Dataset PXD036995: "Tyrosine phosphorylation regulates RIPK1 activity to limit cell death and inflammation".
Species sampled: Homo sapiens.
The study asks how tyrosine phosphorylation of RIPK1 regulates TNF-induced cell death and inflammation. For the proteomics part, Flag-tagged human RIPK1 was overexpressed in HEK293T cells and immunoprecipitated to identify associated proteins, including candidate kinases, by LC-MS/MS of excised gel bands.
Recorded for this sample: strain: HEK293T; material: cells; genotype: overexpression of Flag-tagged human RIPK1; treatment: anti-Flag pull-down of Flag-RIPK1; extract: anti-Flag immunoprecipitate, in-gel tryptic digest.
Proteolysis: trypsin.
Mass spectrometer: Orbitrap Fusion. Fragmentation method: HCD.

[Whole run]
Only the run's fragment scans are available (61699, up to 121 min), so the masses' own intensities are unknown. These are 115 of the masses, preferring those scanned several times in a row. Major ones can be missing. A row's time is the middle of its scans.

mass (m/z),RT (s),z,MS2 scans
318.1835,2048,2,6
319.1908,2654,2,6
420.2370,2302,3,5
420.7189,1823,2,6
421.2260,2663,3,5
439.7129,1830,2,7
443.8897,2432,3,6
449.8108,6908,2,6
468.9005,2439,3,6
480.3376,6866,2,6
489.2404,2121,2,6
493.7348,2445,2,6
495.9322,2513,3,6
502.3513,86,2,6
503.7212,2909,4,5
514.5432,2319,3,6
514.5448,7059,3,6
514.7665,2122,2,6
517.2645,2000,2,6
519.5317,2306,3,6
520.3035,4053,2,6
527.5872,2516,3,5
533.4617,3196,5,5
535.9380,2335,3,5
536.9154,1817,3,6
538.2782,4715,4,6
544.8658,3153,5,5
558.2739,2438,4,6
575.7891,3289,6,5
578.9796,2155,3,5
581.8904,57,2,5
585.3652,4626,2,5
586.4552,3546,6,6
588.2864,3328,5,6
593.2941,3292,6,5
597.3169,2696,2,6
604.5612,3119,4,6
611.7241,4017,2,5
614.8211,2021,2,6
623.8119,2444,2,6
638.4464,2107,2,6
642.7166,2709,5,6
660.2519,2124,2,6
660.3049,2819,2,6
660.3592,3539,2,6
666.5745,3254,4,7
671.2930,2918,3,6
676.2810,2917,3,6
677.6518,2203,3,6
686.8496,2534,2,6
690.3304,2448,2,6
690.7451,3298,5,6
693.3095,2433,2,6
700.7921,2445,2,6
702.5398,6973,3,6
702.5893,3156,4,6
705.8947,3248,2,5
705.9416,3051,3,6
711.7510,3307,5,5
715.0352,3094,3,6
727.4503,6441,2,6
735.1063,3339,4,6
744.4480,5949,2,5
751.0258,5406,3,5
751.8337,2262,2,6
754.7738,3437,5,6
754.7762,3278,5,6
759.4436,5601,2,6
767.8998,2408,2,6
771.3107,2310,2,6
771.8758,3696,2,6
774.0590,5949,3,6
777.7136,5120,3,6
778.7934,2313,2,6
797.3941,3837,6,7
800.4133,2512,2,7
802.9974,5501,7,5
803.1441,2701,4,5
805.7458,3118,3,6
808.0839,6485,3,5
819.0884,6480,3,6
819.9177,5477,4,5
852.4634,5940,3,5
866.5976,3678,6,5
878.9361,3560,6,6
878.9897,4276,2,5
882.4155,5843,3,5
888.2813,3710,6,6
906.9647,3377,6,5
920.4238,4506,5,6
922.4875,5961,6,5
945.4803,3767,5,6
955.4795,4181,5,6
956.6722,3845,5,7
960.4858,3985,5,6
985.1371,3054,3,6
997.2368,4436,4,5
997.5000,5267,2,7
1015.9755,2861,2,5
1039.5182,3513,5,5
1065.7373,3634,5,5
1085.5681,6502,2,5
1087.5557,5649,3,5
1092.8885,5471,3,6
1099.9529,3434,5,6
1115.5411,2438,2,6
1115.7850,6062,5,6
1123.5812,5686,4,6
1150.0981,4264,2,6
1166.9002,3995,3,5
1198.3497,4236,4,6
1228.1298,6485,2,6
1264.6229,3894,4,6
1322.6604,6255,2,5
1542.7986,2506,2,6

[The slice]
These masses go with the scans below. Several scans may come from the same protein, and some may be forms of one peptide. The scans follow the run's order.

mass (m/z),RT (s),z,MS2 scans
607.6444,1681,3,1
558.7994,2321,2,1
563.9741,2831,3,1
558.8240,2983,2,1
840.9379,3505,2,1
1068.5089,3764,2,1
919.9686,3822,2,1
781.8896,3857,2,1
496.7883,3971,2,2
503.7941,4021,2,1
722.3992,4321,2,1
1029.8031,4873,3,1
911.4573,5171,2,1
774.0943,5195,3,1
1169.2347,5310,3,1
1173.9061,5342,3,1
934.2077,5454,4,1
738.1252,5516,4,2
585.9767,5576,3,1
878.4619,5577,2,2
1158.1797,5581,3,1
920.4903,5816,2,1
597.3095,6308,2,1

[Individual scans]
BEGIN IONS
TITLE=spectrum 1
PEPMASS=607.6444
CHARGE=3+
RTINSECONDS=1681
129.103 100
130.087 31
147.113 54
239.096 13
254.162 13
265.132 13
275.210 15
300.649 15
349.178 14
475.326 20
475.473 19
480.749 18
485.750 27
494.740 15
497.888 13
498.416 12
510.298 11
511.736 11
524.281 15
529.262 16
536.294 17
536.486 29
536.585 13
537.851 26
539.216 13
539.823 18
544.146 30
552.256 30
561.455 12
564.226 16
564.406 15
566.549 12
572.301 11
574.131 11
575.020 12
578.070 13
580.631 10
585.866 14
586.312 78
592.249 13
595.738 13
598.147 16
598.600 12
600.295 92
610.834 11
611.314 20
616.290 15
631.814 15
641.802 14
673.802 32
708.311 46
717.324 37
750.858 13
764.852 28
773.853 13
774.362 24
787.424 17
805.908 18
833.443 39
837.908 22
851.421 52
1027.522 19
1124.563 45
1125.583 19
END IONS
Best candidate: RPM(ox)QAPPGHDQDSLKK (confident)
From: Golgi-associated PDZ and coiled-coil motif-containing protein (GOPC, Q9HD26)
Fragment assignments:
147.113 → y1
275.210 → y2
475.326 → y4
833.443 → y7
485.750 → y8²⁺
1027.522 → y9
1124.563 → y10
611.314 → y11²⁺
254.162 → b2
529.262 → b4
265.132 → b4²⁺
600.295 → b5
300.649 → b5²⁺
349.178 → b6²⁺
851.421 → b8
494.740 → b9²⁺
552.256 → b10²⁺
616.290 → b11²⁺
673.802 → b12²⁺
717.324 → b13²⁺
773.853 → b14²⁺
837.908 → b15²⁺
129.103 → y1-H2O
130.087 → y1-NH3
536.294 → b5-CH4SO
787.424 → b8-CH4SO
708.311 → b13-H2O²⁺
764.852 → b14-H2O²⁺
572.301 → a5
586.312 → p-CH4SO³⁺

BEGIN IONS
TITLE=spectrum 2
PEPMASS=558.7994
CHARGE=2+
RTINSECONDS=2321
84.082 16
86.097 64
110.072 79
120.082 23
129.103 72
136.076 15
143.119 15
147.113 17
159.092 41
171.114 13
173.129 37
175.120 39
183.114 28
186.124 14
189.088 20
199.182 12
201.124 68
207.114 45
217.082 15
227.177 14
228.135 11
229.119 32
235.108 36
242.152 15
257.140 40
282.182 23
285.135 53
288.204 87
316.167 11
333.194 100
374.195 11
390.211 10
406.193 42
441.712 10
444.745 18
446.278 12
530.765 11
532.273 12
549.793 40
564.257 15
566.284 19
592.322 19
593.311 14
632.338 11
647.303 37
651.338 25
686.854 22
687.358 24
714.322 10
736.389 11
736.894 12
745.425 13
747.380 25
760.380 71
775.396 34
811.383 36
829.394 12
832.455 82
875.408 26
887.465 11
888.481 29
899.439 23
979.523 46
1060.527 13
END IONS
Best candidate: HFSLLESQR (confident)
From: Cytosolic iron-sulfur assembly component 3 (CIAO3, Q9H6Q4)
Fragment assignments:
175.120 → y1
390.211 → y3
632.338 → y5
745.425 → y6
832.455 → y7
979.523 → y8
285.135 → b2
257.140 → a2
549.793 → p-H2O²⁺
86.097 → immonium L/I
110.072 → immonium H
120.082 → immonium F

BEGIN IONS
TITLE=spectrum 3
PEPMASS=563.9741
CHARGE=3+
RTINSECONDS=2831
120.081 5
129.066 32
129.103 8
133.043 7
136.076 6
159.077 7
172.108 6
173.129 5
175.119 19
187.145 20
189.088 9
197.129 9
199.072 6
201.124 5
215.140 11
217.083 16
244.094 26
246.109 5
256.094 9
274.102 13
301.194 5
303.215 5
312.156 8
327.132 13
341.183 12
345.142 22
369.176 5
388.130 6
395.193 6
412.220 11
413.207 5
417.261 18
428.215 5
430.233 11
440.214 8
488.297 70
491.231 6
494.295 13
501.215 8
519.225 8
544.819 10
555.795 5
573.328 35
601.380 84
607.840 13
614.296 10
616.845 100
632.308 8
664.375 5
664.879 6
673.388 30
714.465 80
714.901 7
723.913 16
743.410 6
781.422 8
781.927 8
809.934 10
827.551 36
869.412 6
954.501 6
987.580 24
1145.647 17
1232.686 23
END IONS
Best candidate: AGDTLSGTC(cam)LLIANKR (confident)
From: Histone-arginine methyltransferase CARM1 (CARM1, Q86X55)
Fragment assignments:
175.119 → y1
303.215 → y2
417.261 → y3
488.297 → y4
601.380 → y5
301.194 → y5²⁺
714.465 → y6
827.551 → y7
987.580 → y8
494.295 → y8²⁺
544.819 → y9²⁺
1145.647 → y10
573.328 → y10²⁺
1232.686 → y11
616.845 → y11²⁺
673.388 → y12²⁺
723.913 → y13²⁺
781.422 → y14²⁺
809.934 → y15²⁺
129.066 → b2
244.094 → b3
345.142 → b4
607.840 → y11-H2O²⁺
664.879 → y12-NH3²⁺
714.901 → y13-H2O²⁺
327.132 → b4-H2O
440.214 → b5-H2O
159.077 → internal GT
173.129 → internal LS-CO
187.145 → internal TL-CO
189.088 → internal DT-CO
197.129 → internal TL-H2O
199.072 → internal DT-H2O
201.124 → internal LS
215.140 → internal TL
217.083 → internal DT
246.109 → internal SGT
133.043 → immonium C(cam)
781.927 → y14²⁺ isotope

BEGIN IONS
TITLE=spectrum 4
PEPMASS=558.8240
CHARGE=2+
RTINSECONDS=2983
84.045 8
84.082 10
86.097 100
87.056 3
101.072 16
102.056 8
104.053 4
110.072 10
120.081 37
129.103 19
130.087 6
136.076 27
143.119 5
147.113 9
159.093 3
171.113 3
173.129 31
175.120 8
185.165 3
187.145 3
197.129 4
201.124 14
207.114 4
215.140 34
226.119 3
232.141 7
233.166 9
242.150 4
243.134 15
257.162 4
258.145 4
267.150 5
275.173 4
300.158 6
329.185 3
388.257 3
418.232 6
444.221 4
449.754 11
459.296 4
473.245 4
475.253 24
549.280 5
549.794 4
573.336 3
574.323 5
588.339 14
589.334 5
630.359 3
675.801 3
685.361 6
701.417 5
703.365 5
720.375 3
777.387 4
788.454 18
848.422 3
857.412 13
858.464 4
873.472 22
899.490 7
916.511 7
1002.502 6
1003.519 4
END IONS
Best candidate: SLQSLLGPSSK (fairly confident)
From: Coronin-7 (CORO7, P57737)
Fragment assignments:
147.113 → y1
418.232 → y4
475.253 → y5
588.339 → y6
701.417 → y7
788.454 → y8
916.511 → y9
201.124 → b2
329.185 → b3
129.103 → y1-H2O
130.087 → y1-NH3
899.490 → y9-NH3
449.754 → y9-H2O²⁺
173.129 → a2
84.045 → immonium Q-NH3
84.082 → immonium K-NH3
86.097 → immonium L/I
101.072 → immonium Q

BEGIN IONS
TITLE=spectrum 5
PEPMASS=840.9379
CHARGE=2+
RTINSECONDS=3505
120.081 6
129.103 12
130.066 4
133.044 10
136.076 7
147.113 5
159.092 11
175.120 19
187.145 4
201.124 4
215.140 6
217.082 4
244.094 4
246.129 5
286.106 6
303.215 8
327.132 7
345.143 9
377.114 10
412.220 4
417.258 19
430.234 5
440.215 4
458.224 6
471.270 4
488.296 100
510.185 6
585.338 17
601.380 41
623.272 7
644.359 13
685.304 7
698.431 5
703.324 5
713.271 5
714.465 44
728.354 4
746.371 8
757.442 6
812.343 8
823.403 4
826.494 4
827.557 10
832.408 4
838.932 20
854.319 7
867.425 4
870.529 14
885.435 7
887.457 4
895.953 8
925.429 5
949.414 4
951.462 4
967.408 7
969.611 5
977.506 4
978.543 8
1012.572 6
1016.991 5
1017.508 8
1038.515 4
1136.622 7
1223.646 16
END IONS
Compared with scan 3, the neutral mass is about 9.04 Da lighter. Shared peaks include scan 3's b4, y1, y2, y3, y4, y5, y6 and y7. Moved by the same mass: scan 3's y8 to 978.543, y10 to 1136.622, y11 to 1223.646.
Best candidate: AGDTLSGTC(triox)LLIANKR (fairly confident)
From: Histone-arginine methyltransferase CARM1 (CARM1, Q86X55)
Fragment assignments:
175.120 → y1
303.215 → y2
417.258 → y3
488.296 → y4
601.380 → y5
714.465 → y6
827.557 → y7
978.543 → y8
1136.622 → y10
1223.646 → y11
244.094 → b3
345.143 → b4
458.224 → b5
703.324 → b8
854.319 → b9
967.408 → b10
471.270 → y4-NH3
327.132 → b4-H2O
440.215 → b5-H2O
430.234 → a5
187.145 → internal TL-CO
201.124 → internal LS
215.140 → internal TL
217.082 → internal DT

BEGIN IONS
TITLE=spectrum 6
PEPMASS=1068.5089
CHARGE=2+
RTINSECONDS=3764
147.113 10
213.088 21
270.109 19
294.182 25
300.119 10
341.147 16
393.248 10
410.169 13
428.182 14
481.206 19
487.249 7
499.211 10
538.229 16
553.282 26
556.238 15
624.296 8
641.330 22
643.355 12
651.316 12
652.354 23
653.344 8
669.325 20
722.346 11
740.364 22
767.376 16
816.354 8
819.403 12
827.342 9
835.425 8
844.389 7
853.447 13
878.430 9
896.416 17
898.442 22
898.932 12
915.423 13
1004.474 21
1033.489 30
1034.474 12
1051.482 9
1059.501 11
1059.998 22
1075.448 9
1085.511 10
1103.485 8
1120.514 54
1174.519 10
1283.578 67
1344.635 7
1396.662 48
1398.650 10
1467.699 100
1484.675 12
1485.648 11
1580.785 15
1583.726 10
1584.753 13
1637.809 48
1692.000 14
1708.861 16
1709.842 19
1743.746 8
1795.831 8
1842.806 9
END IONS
Best candidate: AGPDSAGIALYSHEDVC(cam)VFK (confident)
From: Histone-arginine methyltransferase CARM1 (CARM1, Q86X55)
Fragment assignments:
147.113 → y1
294.182 → y2
393.248 → y3
553.282 → y4
652.354 → y5
767.376 → y6
896.416 → y7
1033.489 → y8
1120.514 → y9
1283.578 → y10
1396.662 → y11
1467.699 → y12
1580.785 → y13
1637.809 → y14
819.403 → y14²⁺
1708.861 → y15
898.442 → y16²⁺
1004.474 → y18²⁺
341.147 → b4
428.182 → b5
499.211 → b6
556.238 → b7
669.325 → b8
740.364 → b9
853.447 → b10
1484.675 → b15
1583.726 → b16
1743.746 → b17
1842.806 → b18
1103.485 → y9-NH3
410.169 → b5-H2O
481.206 → b6-H2O
538.229 → b7-H2O
651.316 → b8-H2O
722.346 → b9-H2O
835.425 → b10-H2O
1085.511 → b12-H2O
641.330 → a8
1059.501 → p-H2O²⁺
1059.998 → p-NH3²⁺
213.088 → internal PD
270.109 → internal GPD
300.119 → internal PDS

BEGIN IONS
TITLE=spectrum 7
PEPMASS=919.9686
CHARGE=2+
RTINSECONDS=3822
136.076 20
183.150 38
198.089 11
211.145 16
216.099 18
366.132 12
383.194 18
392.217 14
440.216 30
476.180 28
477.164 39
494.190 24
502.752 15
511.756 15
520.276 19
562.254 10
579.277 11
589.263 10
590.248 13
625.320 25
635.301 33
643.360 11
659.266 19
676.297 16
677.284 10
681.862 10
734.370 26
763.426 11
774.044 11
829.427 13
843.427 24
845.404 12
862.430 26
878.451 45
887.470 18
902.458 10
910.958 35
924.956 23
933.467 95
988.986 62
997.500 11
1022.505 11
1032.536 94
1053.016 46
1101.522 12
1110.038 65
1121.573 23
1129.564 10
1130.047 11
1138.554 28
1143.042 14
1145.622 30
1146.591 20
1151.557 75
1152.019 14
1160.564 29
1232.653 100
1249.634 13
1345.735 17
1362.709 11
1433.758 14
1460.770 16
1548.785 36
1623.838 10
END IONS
Best candidate: QSYDISIVAQVDQTGSK (confident)
From: Histone-arginine methyltransferase CARM1 (CARM1, Q86X55)
Fragment assignments:
392.217 → y4
520.276 → y5
635.301 → y6
734.370 → y7
862.430 → y8
933.467 → y9
1032.536 → y10
1145.622 → y11
1232.653 → y12
1345.735 → y13
1460.770 → y14
1623.838 → y15
216.099 → b2
494.190 → b4
845.404 → y8-NH3
198.089 → b2-H2O
476.180 → b4-H2O
477.164 → b4-NH3
589.263 → b5-H2O
590.248 → b5-NH3
676.297 → b6-H2O
677.284 → b6-NH3
910.958 → p-H2O²⁺
366.132 → internal SYD
136.076 → immonium Y

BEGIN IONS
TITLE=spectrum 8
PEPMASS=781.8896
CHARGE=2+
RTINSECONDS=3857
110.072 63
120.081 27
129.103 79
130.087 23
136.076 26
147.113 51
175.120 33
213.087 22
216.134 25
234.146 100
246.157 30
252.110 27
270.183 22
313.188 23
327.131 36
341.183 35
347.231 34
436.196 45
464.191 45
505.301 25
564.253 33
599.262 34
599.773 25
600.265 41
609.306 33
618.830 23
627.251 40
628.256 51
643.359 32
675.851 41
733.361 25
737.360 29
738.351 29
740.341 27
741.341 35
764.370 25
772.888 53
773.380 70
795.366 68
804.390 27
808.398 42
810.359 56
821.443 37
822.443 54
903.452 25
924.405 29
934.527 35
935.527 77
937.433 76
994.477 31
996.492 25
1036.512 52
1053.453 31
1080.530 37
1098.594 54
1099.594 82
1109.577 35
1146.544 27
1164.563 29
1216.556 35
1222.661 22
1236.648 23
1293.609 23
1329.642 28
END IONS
Best candidate: GVLEQVEAYQAEAR (fairly confident)
From: Lysine-specific demethylase 5C (KDM5C, P41229)
Fragment assignments:
175.120 → y1
246.157 → y2
737.360 → y6
808.398 → y7
937.433 → y8
1036.512 → y9
1164.563 → y10
1293.609 → y11
270.183 → b3
1146.544 → y10-H2O
129.103 → a2
772.888 → p-H2O²⁺
773.380 → p-NH3²⁺
136.076 → immonium Y

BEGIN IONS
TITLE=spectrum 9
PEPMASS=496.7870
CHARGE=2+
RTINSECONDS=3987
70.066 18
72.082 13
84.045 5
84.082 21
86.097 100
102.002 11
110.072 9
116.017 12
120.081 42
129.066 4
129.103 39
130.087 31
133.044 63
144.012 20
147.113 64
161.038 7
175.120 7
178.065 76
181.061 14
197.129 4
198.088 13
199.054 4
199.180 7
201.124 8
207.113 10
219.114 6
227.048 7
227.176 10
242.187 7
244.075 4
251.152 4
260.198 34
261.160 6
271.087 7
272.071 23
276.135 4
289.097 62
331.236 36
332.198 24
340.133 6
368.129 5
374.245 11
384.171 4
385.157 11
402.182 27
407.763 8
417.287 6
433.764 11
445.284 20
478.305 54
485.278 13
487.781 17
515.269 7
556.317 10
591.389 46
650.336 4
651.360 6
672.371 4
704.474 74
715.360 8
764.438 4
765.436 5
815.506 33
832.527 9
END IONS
Best candidate: C(cam)QLLFALK (confident)
From: Tudor-interacting repair regulator protein (NUDT16L1, Q9BRJ7)
Fragment assignments:
147.113 → y1
260.198 → y2
331.236 → y3
478.305 → y4
591.389 → y5
704.474 → y6
832.527 → y7
289.097 → b2
402.182 → b3
515.269 → b4
129.103 → y1-H2O
130.087 → y1-NH3
242.187 → y2-H2O
815.506 → y7-NH3
271.087 → b2-H2O
272.071 → b2-NH3
384.171 → b3-H2O
385.157 → b3-NH3
715.360 → b6-H2O
133.044 → a1
487.781 → p-H2O²⁺
199.180 → internal LL-CO
219.114 → internal FA
227.176 → internal LL
261.160 → internal LF
332.198 → internal LFA
374.245 → internal LLF
445.284 → internal LLFA
84.045 → immonium Q-NH3
84.082 → immonium K-NH3
86.097 → immonium L/I
120.081 → immonium F

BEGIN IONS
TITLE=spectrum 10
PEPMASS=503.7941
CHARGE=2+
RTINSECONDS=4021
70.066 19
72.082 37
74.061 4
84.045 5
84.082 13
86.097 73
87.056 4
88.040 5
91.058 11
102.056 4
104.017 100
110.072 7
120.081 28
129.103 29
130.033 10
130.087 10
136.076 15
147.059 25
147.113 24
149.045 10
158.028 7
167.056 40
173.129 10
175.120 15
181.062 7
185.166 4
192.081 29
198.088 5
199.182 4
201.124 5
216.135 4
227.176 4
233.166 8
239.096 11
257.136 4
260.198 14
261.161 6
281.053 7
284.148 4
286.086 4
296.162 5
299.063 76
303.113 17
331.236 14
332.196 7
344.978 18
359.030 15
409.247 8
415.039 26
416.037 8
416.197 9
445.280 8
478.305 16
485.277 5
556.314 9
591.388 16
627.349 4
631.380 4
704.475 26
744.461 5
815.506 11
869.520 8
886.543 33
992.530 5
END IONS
Relative to scan 9, this peptide measures about 14.01 Da heavier. Shared peaks include that scan's y1, y2, y3, y4, y5 and y6. Shifted by that mass: that scan's b2 to 303.113, b3 to 416.197.
Best candidate: C(pam)QLLFALK (leaning)
From: Tudor-interacting repair regulator protein (NUDT16L1, Q9BRJ7), if the peptide is right
Fragment assignments:
147.113 → y1
260.198 → y2
331.236 → y3
478.305 → y4
591.388 → y5
704.475 → y6
303.113 → b2
416.197 → b3
129.103 → y1-H2O
130.087 → y1-NH3
815.506 → y7-NH3
286.086 → b2-NH3
147.059 → a1
332.196 → internal LFA
445.280 → internal LLFA
84.045 → immonium Q-NH3
84.082 → immonium K-NH3
86.097 → immonium L/I
120.081 → immonium F

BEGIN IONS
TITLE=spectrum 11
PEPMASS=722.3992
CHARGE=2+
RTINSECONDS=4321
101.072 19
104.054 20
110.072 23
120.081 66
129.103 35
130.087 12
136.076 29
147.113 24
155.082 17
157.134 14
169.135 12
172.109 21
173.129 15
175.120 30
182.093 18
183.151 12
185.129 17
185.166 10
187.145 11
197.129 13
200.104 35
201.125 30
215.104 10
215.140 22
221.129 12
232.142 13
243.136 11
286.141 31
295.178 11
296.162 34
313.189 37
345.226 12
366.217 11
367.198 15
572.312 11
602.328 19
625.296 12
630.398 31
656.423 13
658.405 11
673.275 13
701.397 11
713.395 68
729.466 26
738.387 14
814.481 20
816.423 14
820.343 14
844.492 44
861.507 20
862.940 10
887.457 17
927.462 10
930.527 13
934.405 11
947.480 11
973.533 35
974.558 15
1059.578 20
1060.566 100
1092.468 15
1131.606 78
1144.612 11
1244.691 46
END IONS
Best candidate: QALASEDVTALLGR (confident)
From: Lysine-specific demethylase 5C (KDM5C, P41229)
Fragment assignments:
175.120 → y1
232.142 → y2
345.226 → y3
630.398 → y6
729.466 → y7
844.492 → y8
973.533 → y9
1060.566 → y10
1131.606 → y11
1244.691 → y12
200.104 → b2
313.189 → b3
182.093 → b2-H2O
295.178 → b3-H2O
296.162 → b3-NH3
366.217 → b4-H2O
367.198 → b4-NH3
101.072 → a1
172.109 → a2
713.395 → p-H2O²⁺
157.134 → internal AL-CO
173.129 → internal VT-CO
185.129 → internal AL
201.125 → internal VT
215.104 → internal DV

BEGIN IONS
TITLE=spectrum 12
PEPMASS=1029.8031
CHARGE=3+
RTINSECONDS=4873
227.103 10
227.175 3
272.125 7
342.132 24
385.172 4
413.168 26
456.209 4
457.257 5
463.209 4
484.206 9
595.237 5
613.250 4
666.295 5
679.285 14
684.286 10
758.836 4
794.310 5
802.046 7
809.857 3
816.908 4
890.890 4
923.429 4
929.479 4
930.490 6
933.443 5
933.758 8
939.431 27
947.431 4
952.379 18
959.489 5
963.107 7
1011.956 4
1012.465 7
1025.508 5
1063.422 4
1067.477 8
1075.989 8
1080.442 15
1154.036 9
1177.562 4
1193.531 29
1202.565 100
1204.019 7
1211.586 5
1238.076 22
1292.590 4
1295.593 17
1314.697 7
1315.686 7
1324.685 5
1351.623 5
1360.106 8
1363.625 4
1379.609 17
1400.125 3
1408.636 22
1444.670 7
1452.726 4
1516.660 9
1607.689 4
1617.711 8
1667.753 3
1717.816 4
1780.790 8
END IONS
Best candidate: AEAPEDAPGVQELYTHWLQGTDSEC(cam)AGR (confident)
From: Cytosolic iron-sulfur assembly component 3 (CIAO3, Q9H6Q4)
Fragment assignments:
463.209 → y4
679.285 → y6
794.310 → y7
952.379 → y9
1080.442 → y10
1193.531 → y11
1379.609 → y12
1516.660 → y13
758.836 → y13²⁺
1617.711 → y14
1780.790 → y15
890.890 → y15²⁺
947.431 → y16²⁺
1011.956 → y17²⁺
1075.989 → y18²⁺
1154.036 → y20²⁺
1202.565 → y21²⁺
1238.076 → y22²⁺
1295.593 → y23²⁺
1360.106 → y24²⁺
1408.636 → y25²⁺
963.107 → y26³⁺
272.125 → b3
613.250 → b6
684.286 → b7
1063.422 → y10-NH3
1067.477 → y18-NH3²⁺
1400.125 → y25-NH3²⁺
595.237 → b6-H2O
939.431 → b17-NH3²⁺
227.103 → internal PE
342.132 → internal PED
413.168 → internal APED
1012.465 → y17²⁺ isotope

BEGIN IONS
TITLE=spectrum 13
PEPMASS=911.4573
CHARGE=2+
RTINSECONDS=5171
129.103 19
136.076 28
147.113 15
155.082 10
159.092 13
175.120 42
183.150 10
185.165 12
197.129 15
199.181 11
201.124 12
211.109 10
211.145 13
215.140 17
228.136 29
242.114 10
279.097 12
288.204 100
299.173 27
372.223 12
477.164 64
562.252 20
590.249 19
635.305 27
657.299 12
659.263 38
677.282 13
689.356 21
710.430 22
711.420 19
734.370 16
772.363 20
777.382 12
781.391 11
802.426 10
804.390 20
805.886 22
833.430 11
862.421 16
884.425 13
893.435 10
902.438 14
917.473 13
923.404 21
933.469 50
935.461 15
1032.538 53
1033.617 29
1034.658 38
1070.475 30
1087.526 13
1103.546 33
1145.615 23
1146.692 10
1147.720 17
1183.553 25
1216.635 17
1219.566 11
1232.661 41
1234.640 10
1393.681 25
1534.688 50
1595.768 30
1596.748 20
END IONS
Compared with scan 7, this peptide measures about 17.02 Da lighter. Shared peaks include that scan's y6, y7, y8, y9, y10, y11 and y12. Moved by the same mass: that scan's b4 to 477.164.
Best candidate: (pyro)-QSYDISIVAQVDQTGSK (confident)
From: Histone-arginine methyltransferase CARM1 (CARM1, Q86X55)
Fragment assignments:
147.113 → y1
635.305 → y6
734.370 → y7
862.421 → y8
933.469 → y9
1032.538 → y10
1145.615 → y11
1232.661 → y12
477.164 → b4
590.249 → b5
677.282 → b6
129.103 → y1-H2O
659.263 → b6-H2O
772.363 → b7-H2O
562.252 → a5
902.438 → p-H2O²⁺
299.173 → internal VAQ
136.076 → immonium Y

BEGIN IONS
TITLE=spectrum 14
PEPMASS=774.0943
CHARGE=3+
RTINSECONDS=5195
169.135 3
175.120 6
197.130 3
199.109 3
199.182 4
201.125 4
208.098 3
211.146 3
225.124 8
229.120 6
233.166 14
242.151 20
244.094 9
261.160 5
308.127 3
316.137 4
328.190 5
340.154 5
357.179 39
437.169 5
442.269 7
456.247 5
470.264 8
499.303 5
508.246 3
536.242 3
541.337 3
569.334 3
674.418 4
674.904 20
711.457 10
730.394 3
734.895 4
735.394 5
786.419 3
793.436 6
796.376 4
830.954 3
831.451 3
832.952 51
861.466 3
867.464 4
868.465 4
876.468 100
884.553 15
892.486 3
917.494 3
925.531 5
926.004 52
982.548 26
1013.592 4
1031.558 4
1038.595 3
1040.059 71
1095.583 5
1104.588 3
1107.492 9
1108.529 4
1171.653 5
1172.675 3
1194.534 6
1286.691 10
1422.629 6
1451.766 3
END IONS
Best candidate: LQDLVSPVYSYLWTRPAVGR (fairly confident)
From: Nondiscriminating glutamyl-tRNA synthetase EARS2, mitochondrial (EARS2, Q5JPH6)
Fragment assignments:
175.120 → y1
499.303 → y5
734.895 → y12²⁺
832.952 → y14²⁺
876.468 → y15²⁺
926.004 → y16²⁺
982.548 → y17²⁺
1040.059 → y18²⁺
242.151 → b2
357.179 → b3
470.264 → b4
569.334 → b5
1038.595 → y9-NH3
867.464 → y15-H2O²⁺
917.494 → y16-NH3²⁺
1095.583 → y19-NH3²⁺
225.124 → b2-NH3
340.154 → b3-NH3
442.269 → a4
541.337 → a5
169.135 → internal PV-CO
197.130 → internal PV
201.125 → internal DL-CO
229.120 → internal DL
244.094 → internal QD
328.190 → internal DLV
456.247 → internal QDLV
735.394 → y12²⁺ isotope

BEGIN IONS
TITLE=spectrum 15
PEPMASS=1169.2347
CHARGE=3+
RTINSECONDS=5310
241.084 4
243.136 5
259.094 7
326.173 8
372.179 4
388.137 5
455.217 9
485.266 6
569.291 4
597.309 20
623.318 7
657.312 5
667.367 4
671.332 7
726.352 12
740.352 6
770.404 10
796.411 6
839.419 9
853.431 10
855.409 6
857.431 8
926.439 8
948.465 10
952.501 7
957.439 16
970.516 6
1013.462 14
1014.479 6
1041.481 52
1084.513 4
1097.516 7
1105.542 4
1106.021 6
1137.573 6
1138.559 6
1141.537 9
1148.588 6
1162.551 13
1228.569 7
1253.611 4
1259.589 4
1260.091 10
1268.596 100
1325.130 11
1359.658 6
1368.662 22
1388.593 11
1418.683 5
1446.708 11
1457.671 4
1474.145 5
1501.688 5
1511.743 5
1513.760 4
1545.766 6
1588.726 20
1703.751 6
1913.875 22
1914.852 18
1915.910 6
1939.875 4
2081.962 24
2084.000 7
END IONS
Best candidate: LLEEEGVSLPDLEPAPLDSLC(cam)SGASAEEPTSHR (confident)
From: Cytosolic iron-sulfur assembly component 3 (CIAO3, Q9H6Q4)
Fragment assignments:
597.309 → y5
726.352 → y6
855.409 → y7
926.439 → y8
1013.462 → y9
1084.513 → y10
1141.537 → y11
1228.569 → y12
1388.593 → y13
1501.688 → y14
1588.726 → y15
1703.751 → y16
1913.875 → y18
957.439 → y18²⁺
2081.962 → y20
1041.481 → y20²⁺
1106.021 → y21²⁺
1162.551 → y22²⁺
1268.596 → y24²⁺
1325.130 → y25²⁺
1368.662 → y26²⁺
1446.708 → y28²⁺
485.266 → b4
671.332 → b6
770.404 → b7
857.431 → b8
970.516 → b9
455.217 → y8-NH3²⁺
1097.516 → y21-NH3²⁺
1259.589 → y24-H2O²⁺
1260.091 → y24-NH3²⁺
1359.658 → y26-H2O²⁺
839.419 → b8-H2O
952.501 → b9-H2O
241.084 → internal EE-H2O
243.136 → internal LE
259.094 → internal EE
326.173 → internal LPD
372.179 → internal LEE
388.137 → internal EEE

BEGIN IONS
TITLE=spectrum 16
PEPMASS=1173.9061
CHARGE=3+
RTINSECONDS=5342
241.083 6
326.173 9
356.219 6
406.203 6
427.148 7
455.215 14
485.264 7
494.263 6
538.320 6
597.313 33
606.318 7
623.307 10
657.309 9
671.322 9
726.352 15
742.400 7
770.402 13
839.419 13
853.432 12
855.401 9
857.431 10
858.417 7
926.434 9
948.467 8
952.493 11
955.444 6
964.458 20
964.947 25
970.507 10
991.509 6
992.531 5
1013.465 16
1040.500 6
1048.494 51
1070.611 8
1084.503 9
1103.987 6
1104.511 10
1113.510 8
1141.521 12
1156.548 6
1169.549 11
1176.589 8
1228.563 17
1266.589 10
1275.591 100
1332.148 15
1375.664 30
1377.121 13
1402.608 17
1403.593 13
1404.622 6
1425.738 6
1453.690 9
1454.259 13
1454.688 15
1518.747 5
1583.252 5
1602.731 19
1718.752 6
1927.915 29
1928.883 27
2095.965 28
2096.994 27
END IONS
Against scan 15, the neutral mass is about 14.01 Da heavier. The peaks in common include that scan's y5, y6, y7, y8, y9, y10, y11 and y12. Shifted by that mass, divided by the ion's charge: scan 15's y13 to 1402.608, y15 to 1602.731, y18 to 1927.915, y18²⁺ to 964.458, y20 to 2095.965.
Best candidate: LLEEEGVSLPDLEPAPLDSLC(pam)SGASAEEPTSHR (fairly confident)
From: Cytosolic iron-sulfur assembly component 3 (CIAO3, Q9H6Q4)
Fragment assignments:
597.313 → y5
726.352 → y6
855.401 → y7
926.434 → y8
1013.465 → y9
1084.503 → y10
1141.521 → y11
1228.563 → y12
1402.608 → y13
1602.731 → y15
1927.915 → y18
964.458 → y18²⁺
2095.965 → y20
1048.494 → y20²⁺
1169.549 → y22²⁺
1275.591 → y24²⁺
1332.148 → y25²⁺
1375.664 → y26²⁺
1453.690 → y28²⁺
356.219 → b3
485.264 → b4
671.322 → b6
770.402 → b7
857.431 → b8
970.507 → b9
455.215 → y8-NH3²⁺
955.444 → y18-H2O²⁺
1103.987 → y21-H2O²⁺
1104.511 → y21-NH3²⁺
1266.589 → y24-H2O²⁺
839.419 → b8-H2O
952.493 → b9-H2O
742.400 → a7
326.173 → internal LPD
494.263 → internal PAPLD
623.307 → internal PDLEPA

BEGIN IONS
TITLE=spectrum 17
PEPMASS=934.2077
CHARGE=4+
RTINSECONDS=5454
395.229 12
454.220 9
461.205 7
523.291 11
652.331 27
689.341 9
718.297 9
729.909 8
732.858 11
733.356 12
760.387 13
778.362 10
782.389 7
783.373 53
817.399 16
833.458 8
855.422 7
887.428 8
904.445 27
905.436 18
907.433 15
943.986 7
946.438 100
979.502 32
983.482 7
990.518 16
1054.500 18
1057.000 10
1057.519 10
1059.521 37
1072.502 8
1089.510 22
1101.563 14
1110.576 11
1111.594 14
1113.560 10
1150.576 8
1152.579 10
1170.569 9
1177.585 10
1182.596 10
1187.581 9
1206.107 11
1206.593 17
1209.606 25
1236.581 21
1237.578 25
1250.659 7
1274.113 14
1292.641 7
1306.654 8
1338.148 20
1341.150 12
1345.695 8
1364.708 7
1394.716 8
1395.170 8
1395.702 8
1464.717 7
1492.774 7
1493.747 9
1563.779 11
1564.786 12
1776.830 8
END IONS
Best candidate: YLKPSGNM(ox)FPTIGDVHLAPFTDEQLYMEQFTK (fairly confident)
From: Histone-arginine methyltransferase CARM1 (CARM1, Q86X55)
Fragment assignments:
395.229 → y3
523.291 → y4
652.331 → y5
783.373 → y6
946.438 → y7
1059.521 → y8
1187.581 → y9
1776.830 → y14
760.387 → b7
907.433 → b8
454.220 → b8²⁺
1054.500 → b9
887.428 → b16²⁺
943.986 → b17²⁺
979.502 → b18²⁺
1101.563 → b20²⁺
1209.606 → b22²⁺
1274.113 → b23²⁺
1338.148 → b24²⁺
1170.569 → y9-NH3
461.205 → internal PFTD
Looks chimeric with: SGPFGQIFRPDNFVFGQSGAGNNWAK (3+), giving y6 689.341, y8 817.399, b9 990.518, y11 1089.510, y12 1236.581

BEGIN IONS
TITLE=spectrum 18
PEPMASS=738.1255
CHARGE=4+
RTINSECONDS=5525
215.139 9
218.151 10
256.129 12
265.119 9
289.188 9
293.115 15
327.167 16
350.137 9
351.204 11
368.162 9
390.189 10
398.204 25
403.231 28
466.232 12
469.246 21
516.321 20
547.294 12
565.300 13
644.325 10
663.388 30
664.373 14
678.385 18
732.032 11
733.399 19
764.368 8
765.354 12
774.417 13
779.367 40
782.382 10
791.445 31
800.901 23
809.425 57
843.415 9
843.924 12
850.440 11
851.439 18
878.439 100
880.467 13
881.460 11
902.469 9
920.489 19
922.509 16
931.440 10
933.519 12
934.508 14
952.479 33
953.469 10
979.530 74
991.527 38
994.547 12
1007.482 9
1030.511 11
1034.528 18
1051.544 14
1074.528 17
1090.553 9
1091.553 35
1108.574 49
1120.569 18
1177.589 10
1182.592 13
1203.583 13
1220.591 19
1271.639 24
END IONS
Best candidate: (ac)-AAAAAAVGPGAGGAGSAVPGGAGPC(cam)ATVSVFPGAR (fairly confident)
From: Histone-arginine methyltransferase CARM1 (CARM1, Q86X55)
Fragment assignments:
547.294 → y5
733.399 → y7
933.519 → y9
800.901 → y17²⁺
256.129 → b3
327.167 → b4
398.204 → b5
469.246 → b6
850.440 → b11
1182.592 → y28-H2O²⁺
1074.528 → b15-H2O
Looks chimeric with: LGEHNIDVLEGNEQFINAAK (3+), giving y2 218.151, y3 289.188, y4 403.231, y6 663.388, b7 779.367, y7 791.445, b8 878.439, y8 920.489, b9 991.527, y9 1034.528, y10 1091.553, b10 1120.569, b11 1177.589, y11 1220.591

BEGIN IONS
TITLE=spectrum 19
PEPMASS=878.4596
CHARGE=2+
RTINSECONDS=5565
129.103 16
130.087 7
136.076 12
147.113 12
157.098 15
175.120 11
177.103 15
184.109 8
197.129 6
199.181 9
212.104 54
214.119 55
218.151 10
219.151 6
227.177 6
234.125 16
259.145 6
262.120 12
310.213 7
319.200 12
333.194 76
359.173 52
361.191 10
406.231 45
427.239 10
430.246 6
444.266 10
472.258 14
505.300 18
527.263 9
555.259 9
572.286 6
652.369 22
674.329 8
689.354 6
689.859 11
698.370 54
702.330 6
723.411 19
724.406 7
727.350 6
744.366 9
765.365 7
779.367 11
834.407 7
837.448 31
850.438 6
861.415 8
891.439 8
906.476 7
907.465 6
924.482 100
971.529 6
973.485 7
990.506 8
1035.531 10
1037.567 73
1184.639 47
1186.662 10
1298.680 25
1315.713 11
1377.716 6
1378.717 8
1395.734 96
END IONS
Best candidate: VGGFPNFLSNAFVSTAK (confident)
From: Tudor-interacting repair regulator protein (NUDT16L1, Q9BRJ7)
Fragment assignments:
147.113 → y1
218.151 → y2
319.200 → y3
406.231 → y4
505.300 → y5
652.369 → y6
723.411 → y7
837.448 → y8
924.482 → y9
1037.567 → y10
1184.639 → y11
1298.680 → y12
1395.734 → y13
698.370 → y13²⁺
157.098 → b2
214.119 → b3
361.191 → b4
572.286 → b6
130.087 → y1-NH3
906.476 → y9-H2O
1377.716 → y13-H2O
1378.717 → y13-NH3
689.859 → y13-NH3²⁺
555.259 → b6-NH3
702.330 → b7-NH3
129.103 → a2
333.194 → a4
184.109 → internal PN-CO
212.104 → internal PN
234.125 → internal NF-CO
262.120 → internal NF
359.173 → internal FPN
472.258 → internal PNFL

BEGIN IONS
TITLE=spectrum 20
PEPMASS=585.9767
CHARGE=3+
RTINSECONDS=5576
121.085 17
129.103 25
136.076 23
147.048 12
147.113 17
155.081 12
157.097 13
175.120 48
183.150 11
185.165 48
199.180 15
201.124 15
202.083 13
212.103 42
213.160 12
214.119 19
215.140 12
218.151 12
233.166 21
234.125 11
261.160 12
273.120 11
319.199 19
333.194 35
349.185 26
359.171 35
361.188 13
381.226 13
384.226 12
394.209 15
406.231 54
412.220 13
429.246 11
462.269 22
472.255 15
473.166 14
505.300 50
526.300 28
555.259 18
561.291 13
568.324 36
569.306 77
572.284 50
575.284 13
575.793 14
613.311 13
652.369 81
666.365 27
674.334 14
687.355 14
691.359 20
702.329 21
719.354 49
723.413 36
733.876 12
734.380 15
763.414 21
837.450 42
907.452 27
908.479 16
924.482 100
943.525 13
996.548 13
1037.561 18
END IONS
Same neutral mass as scan 19, in a different charge state and at about the same time. The peaks in common include scan 19's y3, y4, y5, y6, y7, y8, y9 and y10.
Best candidate: VGGFPNFLSNAFVSTAK (confident)
From: Tudor-interacting repair regulator protein (NUDT16L1, Q9BRJ7)
Fragment assignments:
147.113 → y1
218.151 → y2
319.199 → y3
406.231 → y4
505.300 → y5
652.369 → y6
723.413 → y7
837.450 → y8
924.482 → y9
1037.561 → y10
157.097 → b2
214.119 → b3
361.188 → b4
572.284 → b6
719.354 → b7
201.124 → y2-NH3
907.452 → y9-NH3
555.259 → b6-NH3
702.329 → b7-NH3
129.103 → a2
333.194 → a4
691.359 → a7
202.083 → internal SN
212.103 → internal PN
233.166 → internal FL-CO
261.160 → internal FL
273.120 → internal SNA
359.171 → internal FPN
472.255 → internal PNFL

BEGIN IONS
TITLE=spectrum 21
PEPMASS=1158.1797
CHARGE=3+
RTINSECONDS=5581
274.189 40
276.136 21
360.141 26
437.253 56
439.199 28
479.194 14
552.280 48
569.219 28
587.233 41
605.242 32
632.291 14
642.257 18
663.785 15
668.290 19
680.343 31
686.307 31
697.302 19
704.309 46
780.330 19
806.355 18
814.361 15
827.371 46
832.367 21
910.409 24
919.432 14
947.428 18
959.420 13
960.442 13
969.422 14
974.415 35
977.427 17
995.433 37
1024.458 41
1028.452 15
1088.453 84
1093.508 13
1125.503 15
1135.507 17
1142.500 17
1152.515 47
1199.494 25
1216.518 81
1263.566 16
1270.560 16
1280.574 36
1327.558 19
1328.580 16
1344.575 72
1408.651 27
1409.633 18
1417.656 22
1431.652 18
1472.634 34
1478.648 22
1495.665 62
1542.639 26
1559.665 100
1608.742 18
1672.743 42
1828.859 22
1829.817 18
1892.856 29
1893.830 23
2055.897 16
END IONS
Best candidate: TEESSAVQYFQFYGYLSQQQNM(ox)M(ox)QDYVR (confident)
From: Histone-arginine methyltransferase CARM1 (CARM1, Q86X55)
Fragment assignments:
274.189 → y2
437.253 → y3
552.280 → y4
680.343 → y5
827.371 → y6
974.415 → y7
1088.453 → y8
1216.518 → y9
1344.575 → y10
1472.634 → y11
1559.665 → y12
780.330 → y12²⁺
1672.743 → y13
1892.856 → y15
2055.897 → y16
1028.452 → y16²⁺
360.141 → b3
605.242 → b6
704.309 → b7
832.367 → b8
995.433 → b9
1142.500 → b10
1270.560 → b11
910.409 → y7-CH4SO
479.194 → y7-NH3²⁺
1024.458 → y8-CH4SO
1199.494 → y9-NH3
1280.574 → y10-CH4SO
1327.558 → y10-NH3
663.785 → y10-H2O²⁺
1495.665 → y12-CH4SO
1542.639 → y12-NH3
1608.742 → y13-CH4SO
587.233 → b6-H2O
686.307 → b7-H2O
814.361 → b8-H2O
977.427 → b9-H2O
1152.515 → p-NH3³⁺
276.136 → internal FQ
439.199 → internal QYF

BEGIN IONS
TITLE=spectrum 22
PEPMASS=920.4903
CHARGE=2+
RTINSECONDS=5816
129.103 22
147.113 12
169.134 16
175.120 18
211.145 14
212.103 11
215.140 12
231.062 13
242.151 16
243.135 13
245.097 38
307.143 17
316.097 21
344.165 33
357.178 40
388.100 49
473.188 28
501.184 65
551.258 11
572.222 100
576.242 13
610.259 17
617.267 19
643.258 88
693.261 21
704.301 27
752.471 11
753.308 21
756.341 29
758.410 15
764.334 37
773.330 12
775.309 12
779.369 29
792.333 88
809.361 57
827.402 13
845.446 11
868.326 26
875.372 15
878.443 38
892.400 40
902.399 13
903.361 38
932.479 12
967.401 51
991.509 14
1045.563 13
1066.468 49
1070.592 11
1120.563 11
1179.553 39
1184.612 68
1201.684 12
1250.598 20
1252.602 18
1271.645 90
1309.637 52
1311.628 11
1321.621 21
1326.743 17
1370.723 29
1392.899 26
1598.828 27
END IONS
Relative to scan 14, the neutral mass is about 480.30 Da lighter. The peaks in common include that scan's b2, b3 and y1.
Best candidate: LQDLVSPVYSYLWTR (fairly confident)
From: Nondiscriminating glutamyl-tRNA synthetase EARS2, mitochondrial (EARS2, Q5JPH6)
Fragment assignments:
175.120 → y1
1184.612 → y9
1271.645 → y10
1370.723 → y11
1598.828 → y13
242.151 → b2
357.178 → b3

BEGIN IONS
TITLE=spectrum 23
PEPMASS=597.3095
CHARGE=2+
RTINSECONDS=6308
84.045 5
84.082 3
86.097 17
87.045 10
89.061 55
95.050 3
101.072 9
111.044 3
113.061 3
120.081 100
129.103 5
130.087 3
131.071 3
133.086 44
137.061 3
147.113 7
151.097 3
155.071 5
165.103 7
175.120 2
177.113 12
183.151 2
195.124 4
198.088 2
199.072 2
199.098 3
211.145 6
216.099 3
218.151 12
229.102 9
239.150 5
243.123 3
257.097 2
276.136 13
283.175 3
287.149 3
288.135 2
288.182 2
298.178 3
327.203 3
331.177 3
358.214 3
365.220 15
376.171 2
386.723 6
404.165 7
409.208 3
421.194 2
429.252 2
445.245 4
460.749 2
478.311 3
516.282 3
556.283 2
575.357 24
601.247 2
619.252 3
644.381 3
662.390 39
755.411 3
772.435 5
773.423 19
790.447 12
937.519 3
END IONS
Best candidate: C(pyrocam)LFQSPLFAK (leaning)
From: Histone-arginine methyltransferase CARM1 (CARM1, Q86X55), if the peptide is right
Fragment assignments:
147.113 → y1
218.151 → y2
365.220 → y3
575.357 → y5
288.182 → y5²⁺
662.390 → y6
790.447 → y7
937.519 → y8
257.097 → b2
404.165 → b3
619.252 → b5
129.103 → y1-H2O
130.087 → y1-NH3
644.381 → y6-H2O
772.435 → y7-H2O
773.423 → y7-NH3
386.723 → y7-H2O²⁺
460.749 → y8-NH3²⁺
601.247 → b5-H2O
229.102 → a2
376.171 → a3
183.151 → internal PL-CO
198.088 → internal QS-H2O
211.145 → internal PL
216.099 → internal QS
276.136 → internal FQ
298.178 → internal SPL
358.214 → internal PLF
429.252 → internal PLFA
445.245 → internal SPLF
84.045 → immonium Q-NH3
84.082 → immonium K-NH3
86.097 → immonium L/I
101.072 → immonium Q
120.081 → immonium F

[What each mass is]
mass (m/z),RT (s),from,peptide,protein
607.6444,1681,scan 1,RPM(ox)QAPPGHDQDSLKK,GOPC
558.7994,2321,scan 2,HFSLLESQR,CIAO3
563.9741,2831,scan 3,AGDTLSGTC(cam)LLIANKR,CARM1
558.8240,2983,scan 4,SLQSLLGPSSK,CORO7
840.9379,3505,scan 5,AGDTLSGTC(triox)LLIANKR,CARM1
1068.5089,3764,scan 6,AGPDSAGIALYSHEDVC(cam)VFK,CARM1
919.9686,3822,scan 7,QSYDISIVAQVDQTGSK,CARM1
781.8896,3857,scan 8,GVLEQVEAYQAEAR,KDM5C
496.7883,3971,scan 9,C(cam)QLLFALK,NUDT16L1
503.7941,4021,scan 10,C(pam)QLLFALK (uncertain),"NUDT16L1, if the peptide is right"
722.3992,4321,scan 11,QALASEDVTALLGR,KDM5C
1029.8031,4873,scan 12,AEAPEDAPGVQELYTHWLQGTDSEC(cam)AGR,CIAO3
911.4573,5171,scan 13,(pyro)-QSYDISIVAQVDQTGSK,CARM1
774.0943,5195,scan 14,LQDLVSPVYSYLWTRPAVGR,EARS2
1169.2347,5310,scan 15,LLEEEGVSLPDLEPAPLDSLC(cam)SGASAEEPTSHR,CIAO3
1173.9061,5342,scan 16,LLEEEGVSLPDLEPAPLDSLC(pam)SGASAEEPTSHR,CIAO3
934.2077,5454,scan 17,YLKPSGNM(ox)FPTIGDVHLAPFTDEQLYMEQFTK,CARM1
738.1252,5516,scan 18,(ac)-AAAAAAVGPGAGGAGSAVPGGAGPC(cam)ATVSVFPGAR,CARM1
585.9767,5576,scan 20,VGGFPNFLSNAFVSTAK,NUDT16L1
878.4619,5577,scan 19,VGGFPNFLSNAFVSTAK,NUDT16L1
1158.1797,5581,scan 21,TEESSAVQYFQFYGYLSQQQNM(ox)M(ox)QDYVR,CARM1
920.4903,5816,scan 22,LQDLVSPVYSYLWTR,EARS2
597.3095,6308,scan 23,C(pyrocam)LFQSPLFAK (uncertain),"CARM1, if the peptide is right"

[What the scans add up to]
- Scans 2, 12, 15 and 16: 3 peptides of Cytosolic iron-sulfur assembly component 3 (CIAO3, Q9H6Q4). These scans cover residues 159-167, 280-312 and 429-456 of its 476 residues.
- Scans 3, 5, 6, 7, 13, 17, 18 and 21: 6 peptides of Histone-arginine methyltransferase CARM1 (CARM1, Q86X55). These scans cover residues 2-36, 62-81, 141-168, 278-309 and 430-462 of its 608 residues. Scan 23 may belong here too.
- Scans 8 and 11: 2 peptides of Lysine-specific demethylase 5C (KDM5C, P41229). These scans cover residues 875-888 and 1294-1307 of its 1560 residues.
- Scans 9, 19 and 20: 2 peptides of Tudor-interacting repair regulator protein (NUDT16L1, Q9BRJ7). These scans cover residues 154-178 of its 211 residues. Scan 10 may belong here too.
- Scans 14 and 22: 2 peptides of Nondiscriminating glutamyl-tRNA synthetase EARS2, mitochondrial (EARS2, Q5JPH6). These scans cover residues 413-432 of its 523 residues.